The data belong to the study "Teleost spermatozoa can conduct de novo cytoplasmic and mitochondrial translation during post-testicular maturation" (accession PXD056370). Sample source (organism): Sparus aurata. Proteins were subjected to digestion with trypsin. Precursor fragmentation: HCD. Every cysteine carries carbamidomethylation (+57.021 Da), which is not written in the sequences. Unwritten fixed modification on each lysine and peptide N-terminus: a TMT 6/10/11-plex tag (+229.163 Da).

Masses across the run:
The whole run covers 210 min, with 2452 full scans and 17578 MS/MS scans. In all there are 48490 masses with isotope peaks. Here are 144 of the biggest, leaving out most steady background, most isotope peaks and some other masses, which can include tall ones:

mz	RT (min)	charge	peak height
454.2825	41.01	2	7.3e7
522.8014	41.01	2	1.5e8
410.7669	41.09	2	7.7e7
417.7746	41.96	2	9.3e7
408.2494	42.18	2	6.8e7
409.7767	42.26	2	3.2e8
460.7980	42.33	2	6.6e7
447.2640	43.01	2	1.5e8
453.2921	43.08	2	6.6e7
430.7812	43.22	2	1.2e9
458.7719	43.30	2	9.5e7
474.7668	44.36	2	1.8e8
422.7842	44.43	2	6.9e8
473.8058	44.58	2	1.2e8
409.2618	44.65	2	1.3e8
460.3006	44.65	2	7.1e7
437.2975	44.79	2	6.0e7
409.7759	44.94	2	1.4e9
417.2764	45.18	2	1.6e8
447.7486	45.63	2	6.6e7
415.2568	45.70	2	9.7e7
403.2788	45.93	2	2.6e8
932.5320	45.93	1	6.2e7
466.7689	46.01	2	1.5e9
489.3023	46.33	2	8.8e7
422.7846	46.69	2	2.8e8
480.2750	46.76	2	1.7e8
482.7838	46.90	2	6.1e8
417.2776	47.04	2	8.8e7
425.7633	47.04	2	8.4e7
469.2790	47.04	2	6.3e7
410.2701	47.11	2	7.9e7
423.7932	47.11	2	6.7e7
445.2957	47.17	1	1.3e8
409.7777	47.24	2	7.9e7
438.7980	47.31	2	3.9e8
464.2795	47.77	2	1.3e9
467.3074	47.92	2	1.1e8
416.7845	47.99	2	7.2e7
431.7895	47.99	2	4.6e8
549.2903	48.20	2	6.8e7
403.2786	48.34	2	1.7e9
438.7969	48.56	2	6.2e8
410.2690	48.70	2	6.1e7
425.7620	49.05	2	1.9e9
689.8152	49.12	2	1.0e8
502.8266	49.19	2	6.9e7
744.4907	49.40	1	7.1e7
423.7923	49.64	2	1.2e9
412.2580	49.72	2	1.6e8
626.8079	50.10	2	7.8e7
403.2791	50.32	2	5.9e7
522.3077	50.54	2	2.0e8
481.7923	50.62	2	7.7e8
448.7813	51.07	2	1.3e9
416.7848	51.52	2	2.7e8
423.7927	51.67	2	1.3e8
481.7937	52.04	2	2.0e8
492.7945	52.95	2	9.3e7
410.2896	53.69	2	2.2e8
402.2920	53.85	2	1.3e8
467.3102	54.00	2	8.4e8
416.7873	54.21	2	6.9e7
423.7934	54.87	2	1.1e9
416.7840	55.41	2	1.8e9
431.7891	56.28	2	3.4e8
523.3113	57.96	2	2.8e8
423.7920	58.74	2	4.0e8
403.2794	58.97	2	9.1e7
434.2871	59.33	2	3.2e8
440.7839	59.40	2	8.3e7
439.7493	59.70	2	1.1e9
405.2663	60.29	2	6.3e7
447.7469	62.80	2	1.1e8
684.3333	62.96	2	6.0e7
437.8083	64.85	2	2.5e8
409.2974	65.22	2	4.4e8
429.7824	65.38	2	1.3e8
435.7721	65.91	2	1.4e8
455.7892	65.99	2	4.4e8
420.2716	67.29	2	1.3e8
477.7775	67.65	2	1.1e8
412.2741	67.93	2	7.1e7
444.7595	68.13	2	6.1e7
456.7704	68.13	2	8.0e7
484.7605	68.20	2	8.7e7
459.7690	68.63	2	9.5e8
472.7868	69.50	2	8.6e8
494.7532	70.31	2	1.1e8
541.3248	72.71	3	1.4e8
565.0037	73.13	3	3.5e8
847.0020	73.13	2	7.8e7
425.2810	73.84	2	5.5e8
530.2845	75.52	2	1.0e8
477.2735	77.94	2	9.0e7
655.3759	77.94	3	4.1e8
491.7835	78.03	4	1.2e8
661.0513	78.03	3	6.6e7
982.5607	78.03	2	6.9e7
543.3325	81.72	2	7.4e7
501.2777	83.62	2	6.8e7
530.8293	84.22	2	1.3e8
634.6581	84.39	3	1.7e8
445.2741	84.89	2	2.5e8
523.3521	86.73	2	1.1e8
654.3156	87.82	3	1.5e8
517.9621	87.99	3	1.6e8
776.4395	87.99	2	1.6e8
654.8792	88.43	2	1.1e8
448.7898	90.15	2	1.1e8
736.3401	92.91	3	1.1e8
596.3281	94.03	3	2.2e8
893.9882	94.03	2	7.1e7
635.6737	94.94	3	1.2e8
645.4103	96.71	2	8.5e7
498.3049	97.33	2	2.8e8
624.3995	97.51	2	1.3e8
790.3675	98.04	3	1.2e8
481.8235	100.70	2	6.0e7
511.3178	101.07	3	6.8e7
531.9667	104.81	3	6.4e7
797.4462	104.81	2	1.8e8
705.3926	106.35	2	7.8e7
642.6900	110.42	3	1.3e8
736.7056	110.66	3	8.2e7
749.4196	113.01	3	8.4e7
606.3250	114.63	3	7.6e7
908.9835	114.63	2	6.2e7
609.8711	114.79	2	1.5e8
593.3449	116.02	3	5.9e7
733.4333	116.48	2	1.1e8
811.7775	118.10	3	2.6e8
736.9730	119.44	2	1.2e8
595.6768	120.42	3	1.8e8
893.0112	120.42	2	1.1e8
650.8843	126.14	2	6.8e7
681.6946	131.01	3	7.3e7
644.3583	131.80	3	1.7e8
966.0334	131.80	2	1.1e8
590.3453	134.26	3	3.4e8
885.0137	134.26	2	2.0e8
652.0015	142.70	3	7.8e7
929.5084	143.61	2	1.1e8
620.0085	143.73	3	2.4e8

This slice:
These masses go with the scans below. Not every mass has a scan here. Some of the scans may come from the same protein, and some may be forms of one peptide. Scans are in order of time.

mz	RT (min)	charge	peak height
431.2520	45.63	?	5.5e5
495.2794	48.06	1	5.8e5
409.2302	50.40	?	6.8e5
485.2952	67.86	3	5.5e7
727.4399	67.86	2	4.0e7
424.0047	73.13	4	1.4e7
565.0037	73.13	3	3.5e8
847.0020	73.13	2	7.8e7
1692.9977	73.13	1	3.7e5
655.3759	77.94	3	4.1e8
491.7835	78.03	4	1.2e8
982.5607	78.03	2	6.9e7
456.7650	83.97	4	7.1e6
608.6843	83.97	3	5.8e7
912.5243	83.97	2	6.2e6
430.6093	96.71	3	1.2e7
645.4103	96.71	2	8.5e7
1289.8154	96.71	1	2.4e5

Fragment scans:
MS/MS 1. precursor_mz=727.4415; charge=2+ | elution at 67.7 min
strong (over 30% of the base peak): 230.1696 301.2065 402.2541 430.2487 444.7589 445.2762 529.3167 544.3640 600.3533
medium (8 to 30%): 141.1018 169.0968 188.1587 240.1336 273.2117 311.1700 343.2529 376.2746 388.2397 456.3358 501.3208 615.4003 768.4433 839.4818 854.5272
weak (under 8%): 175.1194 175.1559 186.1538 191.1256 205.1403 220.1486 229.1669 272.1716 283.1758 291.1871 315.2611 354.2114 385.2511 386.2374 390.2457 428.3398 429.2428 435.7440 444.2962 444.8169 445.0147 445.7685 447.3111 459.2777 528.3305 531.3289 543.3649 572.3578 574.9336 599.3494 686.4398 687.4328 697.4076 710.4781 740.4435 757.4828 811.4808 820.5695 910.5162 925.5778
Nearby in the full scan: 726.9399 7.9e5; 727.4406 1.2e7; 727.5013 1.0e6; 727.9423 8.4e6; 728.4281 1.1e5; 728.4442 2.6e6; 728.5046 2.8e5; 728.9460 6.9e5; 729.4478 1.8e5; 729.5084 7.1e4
Annotated peaks: 376.2746 [y1 +K], 447.3111 [y2 +A], 544.3640 [y3 +P], 615.4003 [y4 +A], 686.4398 [y5 +A], 854.5272 [y7 +PA], 301.2065 [b1 +A], 430.2487 [b2 +E], 529.3167 [b3 +V], 600.3533 [b4 +A], 697.4076 [b5 +P], 768.4433 [b6 +A], 839.4818 [b7 +A], 910.5162 [b8 +A], 740.4435 [y6-NH3], 273.2117 [a1], 402.2541 [a2], 501.3208 [a3], 572.3578 [a4], 811.4808 [a7], 141.1018 [int AP-CO], 169.0968 [int AP], 240.1336 [int APA], 311.1700 [int APAA], 230.1696 [intact tag], 687.4328 [y5 M+1]
Leading candidate: AEVAPAAAPAK
Chance of being right: 0.99
Source protein: a variant or close relative of Histone H1 (A0A671WNY4)

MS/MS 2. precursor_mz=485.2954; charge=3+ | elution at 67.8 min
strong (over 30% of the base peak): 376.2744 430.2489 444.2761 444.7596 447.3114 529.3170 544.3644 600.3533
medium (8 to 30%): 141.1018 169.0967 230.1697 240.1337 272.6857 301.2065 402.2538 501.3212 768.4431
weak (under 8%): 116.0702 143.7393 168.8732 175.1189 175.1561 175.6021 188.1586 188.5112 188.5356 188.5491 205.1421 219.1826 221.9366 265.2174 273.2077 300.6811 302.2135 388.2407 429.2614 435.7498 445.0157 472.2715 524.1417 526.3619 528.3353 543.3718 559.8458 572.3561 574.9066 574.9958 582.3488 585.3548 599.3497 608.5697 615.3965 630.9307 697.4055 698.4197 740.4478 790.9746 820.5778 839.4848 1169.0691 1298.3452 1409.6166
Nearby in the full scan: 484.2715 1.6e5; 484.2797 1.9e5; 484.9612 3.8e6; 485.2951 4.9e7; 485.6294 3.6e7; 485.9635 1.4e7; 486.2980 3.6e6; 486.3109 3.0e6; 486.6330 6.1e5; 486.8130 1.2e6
Same neutral mass as scan 1, in a different charge state and at about the same time. The peaks in common include scan 1's b4, b5, b6, b7, y1, y2, y3 and y4.
Annotated peaks: 376.2744 [y1 +K], 447.3114 [y2 +A], 544.3644 [y3 +P], 272.6857 [y3^2], 615.3965 [y4 +A], 301.2065 [b1 +A], 430.2489 [b2 +E], 529.3170 [b3 +V], 600.3533 [b4 +A], 697.4055 [b5 +P], 768.4431 [b6 +A], 839.4848 [b7 +A], 740.4478 [y6-NH3], 582.3488 [b4-H2O], 402.2538 [a2], 501.3212 [a3], 572.3561 [a4], 141.1018 [int AP-CO], 169.0967 [int AP], 240.1337 [int APA], 230.1697 [intact tag], 302.2135 [b1 M+1], 698.4197 [b5 M+1]
Leading candidate: AEVAPAAAPAK
Chance of being right: 0.99
Source protein: a variant or close relative of Histone H1 (A0A671WNY4)

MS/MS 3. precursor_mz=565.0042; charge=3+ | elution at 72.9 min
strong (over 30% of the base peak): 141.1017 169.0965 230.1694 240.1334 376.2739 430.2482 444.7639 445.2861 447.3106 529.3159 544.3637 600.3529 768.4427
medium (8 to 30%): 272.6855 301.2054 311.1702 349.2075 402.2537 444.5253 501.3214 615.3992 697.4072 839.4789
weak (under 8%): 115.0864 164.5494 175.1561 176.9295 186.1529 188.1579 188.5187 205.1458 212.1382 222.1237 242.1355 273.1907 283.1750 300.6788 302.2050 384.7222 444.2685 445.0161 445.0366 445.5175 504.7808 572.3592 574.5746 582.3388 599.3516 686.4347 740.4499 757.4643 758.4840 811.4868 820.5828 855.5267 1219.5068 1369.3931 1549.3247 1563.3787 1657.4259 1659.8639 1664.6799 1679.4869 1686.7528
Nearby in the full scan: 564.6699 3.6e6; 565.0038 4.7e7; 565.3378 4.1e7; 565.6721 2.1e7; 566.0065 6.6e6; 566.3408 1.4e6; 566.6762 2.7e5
Annotated peaks: 376.2739 [y1 +K], 447.3106 [y2 +A], 544.3637 [y3 +P], 272.6855 [y3^2], 615.3992 [y4 +A], 686.4347 [y5 +A], 301.2054 [b1 +A], 430.2482 [b2 +E], 529.3159 [b3 +V], 600.3529 [b4 +A], 697.4072 [b5 +P], 768.4427 [b6 +A], 839.4789 [b7 +A], 740.4499 [y6-NH3], 582.3388 [b4-H2O], 402.2537 [a2], 501.3214 [a3], 572.3592 [a4], 811.4868 [a7], 141.1017 [int AP-CO], 169.0965 [int AP], 240.1334 [int APA], 311.1702 [int APAA], 230.1694 [intact tag], 273.1907 [y3^2 M+1], 302.2050 [b1 M+1]
Leading candidate: AEVAPAAPAAAPAK
Chance of being right: 0.99
Source protein: Histone H1 (A0A671WNY4)

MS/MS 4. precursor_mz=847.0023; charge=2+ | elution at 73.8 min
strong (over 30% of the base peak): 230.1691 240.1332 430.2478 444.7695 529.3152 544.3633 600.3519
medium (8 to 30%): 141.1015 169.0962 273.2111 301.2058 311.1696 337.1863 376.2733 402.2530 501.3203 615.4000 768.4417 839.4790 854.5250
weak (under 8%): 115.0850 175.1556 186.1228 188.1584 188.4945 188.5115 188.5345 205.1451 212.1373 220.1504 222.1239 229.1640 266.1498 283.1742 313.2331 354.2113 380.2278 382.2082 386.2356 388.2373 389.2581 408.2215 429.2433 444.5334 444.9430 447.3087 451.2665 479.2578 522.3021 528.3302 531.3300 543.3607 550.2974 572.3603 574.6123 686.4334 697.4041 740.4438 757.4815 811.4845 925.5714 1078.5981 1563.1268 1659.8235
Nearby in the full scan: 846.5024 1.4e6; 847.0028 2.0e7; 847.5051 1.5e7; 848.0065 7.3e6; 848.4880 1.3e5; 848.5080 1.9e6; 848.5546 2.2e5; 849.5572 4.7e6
The same neutral mass as scan 3, in a different charge state. Shared peaks include scan 3's b5, b6, b7, y1, y2, y3, y4 and y5.
Annotated peaks: 376.2733 [y1 +K], 447.3087 [y2 +A], 544.3633 [y3 +P], 615.4000 [y4 +A], 686.4334 [y5 +A], 854.5250 [y7 +PA], 301.2058 [b1 +A], 430.2478 [b2 +E], 529.3152 [b3 +V], 600.3519 [b4 +A], 697.4041 [b5 +P], 768.4417 [b6 +A], 839.4790 [b7 +A], 1078.5981 [b10 +PAA], 740.4438 [y6-NH3], 273.2111 [a1], 402.2530 [a2], 501.3203 [a3], 572.3603 [a4], 811.4845 [a7], 141.1015 [int AP-CO], 169.0962 [int AP], 240.1332 [int APA], 311.1696 [int APAA], 337.1863 [int PAAP], 408.2215 [int PAAPA], 479.2578 [int PAAPAA], 230.1691 [intact tag]
Leading candidate: AEVAPAAPAAAPAK
Chance of being right: 0.99
Source protein: Histone H1 (A0A671WNY4)

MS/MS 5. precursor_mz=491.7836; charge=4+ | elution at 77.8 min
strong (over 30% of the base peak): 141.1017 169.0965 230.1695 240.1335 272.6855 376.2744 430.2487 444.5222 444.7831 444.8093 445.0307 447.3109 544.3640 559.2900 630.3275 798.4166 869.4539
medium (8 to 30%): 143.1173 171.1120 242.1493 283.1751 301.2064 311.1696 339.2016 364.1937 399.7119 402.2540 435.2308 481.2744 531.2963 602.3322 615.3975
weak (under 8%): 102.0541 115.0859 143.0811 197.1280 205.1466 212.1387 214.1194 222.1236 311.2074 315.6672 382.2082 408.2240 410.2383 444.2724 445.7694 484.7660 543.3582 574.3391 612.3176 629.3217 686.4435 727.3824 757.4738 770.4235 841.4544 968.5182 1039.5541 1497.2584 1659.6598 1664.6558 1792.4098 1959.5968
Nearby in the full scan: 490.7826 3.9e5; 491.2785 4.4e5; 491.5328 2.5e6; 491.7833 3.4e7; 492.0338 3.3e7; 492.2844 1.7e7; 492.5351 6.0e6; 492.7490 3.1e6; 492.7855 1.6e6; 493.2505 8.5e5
Annotated peaks: 376.2744 [y1 +K], 447.3109 [y2 +A], 544.3640 [y3 +P], 272.6855 [y3^2], 615.3975 [y4 +A], 686.4435 [y5 +A], 757.4738 [y6 +A], 301.2064 [b1 +A], 430.2487 [b2 +E], 559.2900 [b3 +E], 630.3275 [b4 +A], 727.3824 [b5 +P], 798.4166 [b6 +A], 869.4539 [b7 +A], 968.5182 [b8 +V], 1039.5541 [b9 +A], 612.3176 [b4-H2O], 402.2540 [a2], 531.2963 [a3], 602.3322 [a4], 770.4235 [a6], 841.4544 [a7], 115.0859 [int AA-CO], 141.1017 [int AP-CO], 143.0811 [int AA], 143.1173 [int AV-CO], 169.0965 [int AP], 171.1120 [int AV], 214.1194 [int AAA], 240.1335 [int APA], 242.1493 [int AAV], 311.1696 [int APAA], 339.2016 [int PAAV], 408.2240 [int PAAAP], 410.2383 [int PAAVA], 481.2744 [int PAAVAA], 102.0541 [immonium E], 230.1695 [intact tag]
Leading candidate: AEEAPAAVAAPAAAPAK
Chance of being right: 0.99
Source protein: a variant or close relative of Histone H1 (A0A671WNY4)

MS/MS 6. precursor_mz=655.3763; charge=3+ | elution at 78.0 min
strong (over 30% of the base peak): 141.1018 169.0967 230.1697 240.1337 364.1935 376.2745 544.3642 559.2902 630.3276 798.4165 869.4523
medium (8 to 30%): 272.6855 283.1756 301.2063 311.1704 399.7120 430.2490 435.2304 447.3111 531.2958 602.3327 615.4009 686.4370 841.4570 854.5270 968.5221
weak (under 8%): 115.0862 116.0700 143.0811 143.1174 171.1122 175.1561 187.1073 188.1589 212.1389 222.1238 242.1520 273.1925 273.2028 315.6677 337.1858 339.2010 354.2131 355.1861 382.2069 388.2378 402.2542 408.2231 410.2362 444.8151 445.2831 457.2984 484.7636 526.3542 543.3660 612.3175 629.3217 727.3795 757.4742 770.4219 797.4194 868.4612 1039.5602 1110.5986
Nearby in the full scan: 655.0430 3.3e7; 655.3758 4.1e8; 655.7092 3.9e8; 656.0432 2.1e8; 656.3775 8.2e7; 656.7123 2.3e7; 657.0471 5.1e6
Same neutral mass as scan 5, in a different charge state and at about the same time. Recurring here: that scan's b9, y1, y2, y3, y3^2, y4, y5 and y6.
Annotated peaks: 376.2745 [y1 +K], 447.3111 [y2 +A], 544.3642 [y3 +P], 272.6855 [y3^2], 615.4009 [y4 +A], 686.4370 [y5 +A], 757.4742 [y6 +A], 854.5270 [y7 +P], 301.2063 [b1 +A], 430.2490 [b2 +E], 559.2902 [b3 +E], 630.3276 [b4 +A], 727.3795 [b5 +P], 798.4165 [b6 +A], 869.4523 [b7 +A], 968.5221 [b8 +V], 1039.5602 [b9 +A], 1110.5986 [b10 +A], 526.3542 [y3-H2O], 612.3175 [b4-H2O], 402.2542 [a2], 531.2958 [a3], 602.3327 [a4], 770.4219 [a6], 841.4570 [a7], 115.0862 [int AA-CO], 141.1018 [int AP-CO], 143.0811 [int AA], 143.1174 [int AV-CO], 169.0967 [int AP], 171.1122 [int AV], 240.1337 [int APA], 242.1520 [int AAV], 311.1704 [int APAA], 339.2010 [int PAAV], 408.2231 [int PAAAP], 410.2362 [int PAAVA], 230.1697 [intact tag], 273.1925 [y3^2 M+1]
Leading candidate: AEEAPAAVAAPAAAPAK
Chance of being right: 0.99
Source protein: a variant or close relative of Histone H1 (A0A671WNY4)

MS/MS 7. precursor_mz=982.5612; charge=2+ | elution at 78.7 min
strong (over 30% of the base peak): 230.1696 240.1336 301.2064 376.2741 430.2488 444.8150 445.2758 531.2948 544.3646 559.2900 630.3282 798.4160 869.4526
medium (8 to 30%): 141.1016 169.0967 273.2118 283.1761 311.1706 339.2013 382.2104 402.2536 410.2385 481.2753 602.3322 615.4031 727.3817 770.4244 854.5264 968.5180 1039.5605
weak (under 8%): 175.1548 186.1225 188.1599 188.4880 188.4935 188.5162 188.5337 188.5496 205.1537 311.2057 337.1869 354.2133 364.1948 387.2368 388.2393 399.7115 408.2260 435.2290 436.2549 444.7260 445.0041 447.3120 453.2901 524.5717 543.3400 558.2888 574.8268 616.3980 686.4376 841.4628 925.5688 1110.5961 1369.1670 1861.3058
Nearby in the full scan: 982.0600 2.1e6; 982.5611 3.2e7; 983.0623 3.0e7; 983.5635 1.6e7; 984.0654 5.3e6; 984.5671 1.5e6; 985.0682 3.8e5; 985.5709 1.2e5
The same neutral mass as scan 6, in a different charge state. Shared peaks include scan 6's b9, b10, y1, y2, y3, y4, y5 and y7.
Annotated peaks: 376.2741 [y1 +K], 447.3120 [y2 +A], 544.3646 [y3 +P], 615.4031 [y4 +A], 686.4376 [y5 +A], 854.5264 [y7 +PA], 925.5688 [y8 +A], 301.2064 [b1 +A], 430.2488 [b2 +E], 559.2900 [b3 +E], 630.3282 [b4 +A], 727.3817 [b5 +P], 798.4160 [b6 +A], 869.4526 [b7 +A], 968.5180 [b8 +V], 1039.5605 [b9 +A], 1110.5961 [b10 +A], 273.2118 [a1], 402.2536 [a2], 531.2948 [a3], 602.3322 [a4], 770.4244 [a6], 841.4628 [a7], 141.1016 [int AP-CO], 169.0967 [int AP], 240.1336 [int APA], 311.1706 [int APAA], 339.2013 [int PAAV], 408.2260 [int PAAAP], 410.2385 [int PAAVA], 481.2753 [int PAAVAA], 230.1696 [intact tag], 616.3980 [y4 M+1]
Leading candidate: AEEAPAAVAAPAAAPAK
Chance of being right: 0.99
Source protein: a variant or close relative of Histone H1 (A0A671WNY4)

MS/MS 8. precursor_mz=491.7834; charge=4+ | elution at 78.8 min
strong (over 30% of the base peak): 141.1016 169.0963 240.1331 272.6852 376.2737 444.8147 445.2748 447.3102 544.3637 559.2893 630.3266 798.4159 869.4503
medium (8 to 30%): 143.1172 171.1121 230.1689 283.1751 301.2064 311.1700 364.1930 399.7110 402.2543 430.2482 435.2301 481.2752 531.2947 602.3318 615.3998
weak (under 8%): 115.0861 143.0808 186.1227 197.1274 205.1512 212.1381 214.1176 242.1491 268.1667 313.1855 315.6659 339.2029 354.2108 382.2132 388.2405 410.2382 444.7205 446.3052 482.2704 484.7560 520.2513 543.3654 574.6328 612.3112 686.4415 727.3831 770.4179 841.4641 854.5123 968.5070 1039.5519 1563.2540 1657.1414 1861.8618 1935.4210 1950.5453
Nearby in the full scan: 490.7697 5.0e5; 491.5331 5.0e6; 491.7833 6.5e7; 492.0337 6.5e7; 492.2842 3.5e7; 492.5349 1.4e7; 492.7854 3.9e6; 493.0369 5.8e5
Same precursor as scan 5. Shared peaks include scan 5's b7, b9, y1, y2, y3, y3^2, y4 and y5.
Annotated peaks: 376.2737 [y1 +K], 447.3102 [y2 +A], 544.3637 [y3 +P], 272.6852 [y3^2], 615.3998 [y4 +A], 686.4415 [y5 +A], 301.2064 [b1 +A], 430.2482 [b2 +E], 559.2893 [b3 +E], 630.3266 [b4 +A], 727.3831 [b5 +P], 798.4159 [b6 +A], 869.4503 [b7 +A], 1039.5519 [b9 +VA], 612.3112 [b4-H2O], 402.2543 [a2], 531.2947 [a3], 602.3318 [a4], 770.4179 [a6], 841.4641 [a7], 115.0861 [int AA-CO], 141.1016 [int AP-CO], 143.0808 [int AA], 143.1172 [int AV-CO], 169.0963 [int AP], 171.1121 [int AV], 214.1176 [int AAA], 240.1331 [int APA], 242.1491 [int AAV], 311.1700 [int APAA], 313.1855 [int AAVA], 339.2029 [int PAAV], 410.2382 [int PAAVA], 481.2752 [int PAAVAA], 230.1689 [intact tag], 482.2704 [int PAAVAA M+1]
Leading candidate: AEEAPAAVAAPAAAPAK
Chance of being right: 0.99
Source protein: a variant or close relative of Histone H1 (A0A671WNY4)

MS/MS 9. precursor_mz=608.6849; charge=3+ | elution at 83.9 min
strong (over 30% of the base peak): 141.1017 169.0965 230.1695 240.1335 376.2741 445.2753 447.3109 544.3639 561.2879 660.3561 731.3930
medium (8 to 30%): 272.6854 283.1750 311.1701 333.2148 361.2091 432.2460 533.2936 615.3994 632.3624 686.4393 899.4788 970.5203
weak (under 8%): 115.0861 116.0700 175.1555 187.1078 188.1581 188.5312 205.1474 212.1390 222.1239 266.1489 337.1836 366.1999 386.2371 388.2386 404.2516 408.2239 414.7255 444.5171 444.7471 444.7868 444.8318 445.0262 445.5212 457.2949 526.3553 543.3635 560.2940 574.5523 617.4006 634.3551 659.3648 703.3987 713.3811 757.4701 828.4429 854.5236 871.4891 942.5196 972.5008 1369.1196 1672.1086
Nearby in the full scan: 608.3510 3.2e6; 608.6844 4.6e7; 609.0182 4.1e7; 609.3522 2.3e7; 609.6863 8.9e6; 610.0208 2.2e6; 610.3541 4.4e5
Relative to scan 3, this peptide measures about 131.04 Da heavier. The peaks in common include that scan's y1, y2, y3, y3^2, y4 and y5. Moved by the same mass: that scan's b1 to 432.2460 (b2 here), b2 to 561.2879 (b3 here), b3 to 660.3561 (b4 here), b4 to 731.3930 (b5 here), b5 to 828.4429 (b6 here).
Annotated peaks: 376.2741 [y1 +K], 447.3109 [y2 +A], 544.3639 [y3 +P], 272.6854 [y3^2], 615.3994 [y4 +A], 686.4393 [y5 +A], 757.4701 [y6 +A], 854.5236 [y7 +P], 361.2091 [b1 +M], 432.2460 [b2 +A], 561.2879 [b3 +E], 660.3561 [b4 +V], 731.3930 [b5 +A], 828.4429 [b6 +P], 899.4788 [b7 +A], 970.5203 [b8 +A], 526.3553 [y3-H2O], 713.3811 [b5-H2O], 333.2148 [a1], 404.2516 [a2], 533.2936 [a3], 632.3624 [a4], 703.3987 [a5], 871.4891 [a7], 942.5196 [a8], 141.1017 [int AP-CO], 169.0965 [int AP], 240.1335 [int APA], 311.1701 [int APAA], 337.1836 [int PAAP], 408.2239 [int PAAPA], 230.1695 [intact tag]
Leading candidate: MAEVAPAAPAAAPAK
Chance of being right: 0.99
Source protein: Histone H1 (A0A671WNY4)

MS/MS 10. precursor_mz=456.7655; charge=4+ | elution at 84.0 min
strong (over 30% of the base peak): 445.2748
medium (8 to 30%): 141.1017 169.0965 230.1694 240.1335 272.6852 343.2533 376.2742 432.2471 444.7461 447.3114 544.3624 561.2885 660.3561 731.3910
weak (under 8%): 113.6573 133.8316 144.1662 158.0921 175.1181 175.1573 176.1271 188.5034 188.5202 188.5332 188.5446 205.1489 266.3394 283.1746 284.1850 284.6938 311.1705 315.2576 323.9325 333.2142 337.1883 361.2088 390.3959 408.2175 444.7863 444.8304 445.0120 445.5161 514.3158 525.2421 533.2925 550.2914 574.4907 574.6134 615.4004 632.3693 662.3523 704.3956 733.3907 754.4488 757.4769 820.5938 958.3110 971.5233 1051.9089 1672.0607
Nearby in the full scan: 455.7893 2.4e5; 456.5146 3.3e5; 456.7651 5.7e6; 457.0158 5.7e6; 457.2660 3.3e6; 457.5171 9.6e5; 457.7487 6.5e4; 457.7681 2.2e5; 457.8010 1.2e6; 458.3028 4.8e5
The same neutral mass as scan 9, in a different charge state and at about the same time. Shared peaks include that scan's b4, b5, y1, y2, y3, y3^2, y4 and y6.
Annotated peaks: 376.2742 [y1 +K], 447.3114 [y2 +A], 544.3624 [y3 +P], 272.6852 [y3^2], 615.4004 [y4 +A], 757.4769 [y6 +AA], 361.2088 [b1 +M], 432.2471 [b2 +A], 561.2885 [b3 +E], 660.3561 [b4 +V], 731.3910 [b5 +A], 333.2142 [a1], 533.2925 [a3], 632.3693 [a4], 240.1335 [int APA], 311.1705 [int APAA], 337.1883 [int PAAP], 408.2175 [int PAAPA], 230.1694 [intact tag]
Leading candidate: MAEVAPAAPAAAPAK
Chance of being right: 0.99
Source protein: Histone H1 (A0A671WNY4)

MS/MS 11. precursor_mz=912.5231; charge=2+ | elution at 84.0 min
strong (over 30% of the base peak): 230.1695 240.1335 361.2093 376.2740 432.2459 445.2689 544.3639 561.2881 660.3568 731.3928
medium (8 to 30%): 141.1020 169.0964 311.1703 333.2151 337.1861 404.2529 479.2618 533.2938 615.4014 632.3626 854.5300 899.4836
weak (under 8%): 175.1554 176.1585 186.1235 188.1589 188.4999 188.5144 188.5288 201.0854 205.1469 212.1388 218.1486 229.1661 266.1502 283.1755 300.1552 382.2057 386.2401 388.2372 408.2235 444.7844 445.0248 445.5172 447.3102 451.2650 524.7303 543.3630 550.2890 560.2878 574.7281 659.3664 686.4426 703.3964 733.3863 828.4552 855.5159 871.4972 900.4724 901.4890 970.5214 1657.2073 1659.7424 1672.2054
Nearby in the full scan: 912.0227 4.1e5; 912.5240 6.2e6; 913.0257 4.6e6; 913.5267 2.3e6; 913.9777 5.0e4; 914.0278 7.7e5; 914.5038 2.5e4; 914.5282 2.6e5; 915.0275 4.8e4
The same neutral mass as scan 9, in a different charge state and at about the same time. Recurring here: that scan's b7, b8, y1, y2, y3, y4, y5 and y7.
Annotated peaks: 376.2740 [y1 +K], 447.3102 [y2 +A], 544.3639 [y3 +P], 615.4014 [y4 +A], 686.4426 [y5 +A], 854.5300 [y7 +PA], 361.2093 [b1 +M], 432.2459 [b2 +A], 561.2881 [b3 +E], 660.3568 [b4 +V], 731.3928 [b5 +A], 899.4836 [b7 +PA], 970.5214 [b8 +A], 333.2151 [a1], 404.2529 [a2], 533.2938 [a3], 632.3626 [a4], 703.3964 [a5], 871.4972 [a7], 141.1020 [int AP-CO], 169.0964 [int AP], 201.0854 [int AE], 240.1335 [int APA], 300.1552 [int AEV], 311.1703 [int APAA], 337.1861 [int PAAP], 408.2235 [int PAAPA], 479.2618 [int PAAPAA], 230.1695 [intact tag], 900.4724 [b7 M+1], 901.4890 [b7 M+2]
Leading candidate: MAEVAPAAPAAAPAK
Chance of being right: 0.99
Source protein: Histone H1 (A0A671WNY4)

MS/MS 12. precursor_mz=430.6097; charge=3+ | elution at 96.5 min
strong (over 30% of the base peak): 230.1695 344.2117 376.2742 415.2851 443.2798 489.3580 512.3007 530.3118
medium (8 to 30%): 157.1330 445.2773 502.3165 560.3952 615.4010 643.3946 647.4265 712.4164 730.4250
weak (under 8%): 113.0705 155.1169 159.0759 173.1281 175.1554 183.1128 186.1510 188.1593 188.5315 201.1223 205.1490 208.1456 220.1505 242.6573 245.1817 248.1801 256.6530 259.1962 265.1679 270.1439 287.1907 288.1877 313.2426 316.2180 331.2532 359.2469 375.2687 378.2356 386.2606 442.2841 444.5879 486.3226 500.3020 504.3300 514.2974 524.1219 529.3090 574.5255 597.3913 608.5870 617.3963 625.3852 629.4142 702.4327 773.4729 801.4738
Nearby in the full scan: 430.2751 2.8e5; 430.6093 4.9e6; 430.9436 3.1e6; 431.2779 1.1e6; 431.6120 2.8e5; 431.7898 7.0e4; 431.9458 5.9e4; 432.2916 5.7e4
Annotated peaks: 376.2742 [y1 +K], 489.3580 [y2 +L], 245.1817 [y2^2], 560.3952 [y3 +A], 647.4265 [y4 +S], 502.3165 [y8^2], 287.1907 [b1 +G], 344.2117 [b2 +G], 443.2798 [b3 +V], 530.3118 [b4 +S], 643.3946 [b5 +L], 730.4250 [b6 +S], 359.2469 [y1-NH3], 629.4142 [y4-H2O], 512.3007 [b4-H2O], 625.3852 [b5-H2O], 712.4164 [b6-H2O], 259.1962 [a1], 316.2180 [a2], 415.2851 [a3], 615.4010 [a5], 702.4327 [a6], 159.0759 [int SA], 173.1281 [int SL-CO], 183.1128 [int SL-H2O], 201.1223 [int SL], 230.1695 [intact tag]
Leading candidate: GGVSLSALK
Chance of being right: 0.99
Source protein: Histone H1 (A0A671WNY4)

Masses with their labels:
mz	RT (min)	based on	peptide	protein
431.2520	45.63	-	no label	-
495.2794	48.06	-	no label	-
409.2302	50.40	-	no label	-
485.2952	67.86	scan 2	AEVAPAAAPAK	a variant or close relative of Histone H1 (A0A671WNY4)
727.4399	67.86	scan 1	AEVAPAAAPAK	a variant or close relative of Histone H1 (A0A671WNY4)
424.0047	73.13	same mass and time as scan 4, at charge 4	AEVAPAAPAAAPAK	Histone H1 (A0A671WNY4)
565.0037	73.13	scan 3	AEVAPAAPAAAPAK	Histone H1 (A0A671WNY4)
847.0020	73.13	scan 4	AEVAPAAPAAAPAK	Histone H1 (A0A671WNY4)
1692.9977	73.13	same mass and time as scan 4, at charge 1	AEVAPAAPAAAPAK	Histone H1 (A0A671WNY4)
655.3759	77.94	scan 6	AEEAPAAVAAPAAAPAK	a variant or close relative of Histone H1 (A0A671WNY4)
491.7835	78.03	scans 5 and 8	AEEAPAAVAAPAAAPAK	a variant or close relative of Histone H1 (A0A671WNY4)
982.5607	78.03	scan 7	AEEAPAAVAAPAAAPAK	a variant or close relative of Histone H1 (A0A671WNY4)
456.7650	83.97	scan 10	MAEVAPAAPAAAPAK	Histone H1 (A0A671WNY4)
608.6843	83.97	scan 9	MAEVAPAAPAAAPAK	Histone H1 (A0A671WNY4)
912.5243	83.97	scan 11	MAEVAPAAPAAAPAK	Histone H1 (A0A671WNY4)
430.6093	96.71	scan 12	GGVSLSALK	Histone H1 (A0A671WNY4)
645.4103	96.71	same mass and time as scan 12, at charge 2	GGVSLSALK	Histone H1 (A0A671WNY4)
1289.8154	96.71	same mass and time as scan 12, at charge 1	GGVSLSALK	Histone H1 (A0A671WNY4)

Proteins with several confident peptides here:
- Scans 1, 2, 3, 4, 5, 6, 7, 8, 9, 10, 11 and 12: 5 peptides of Histone H1 (A0A671WNY4) or of its close relatives.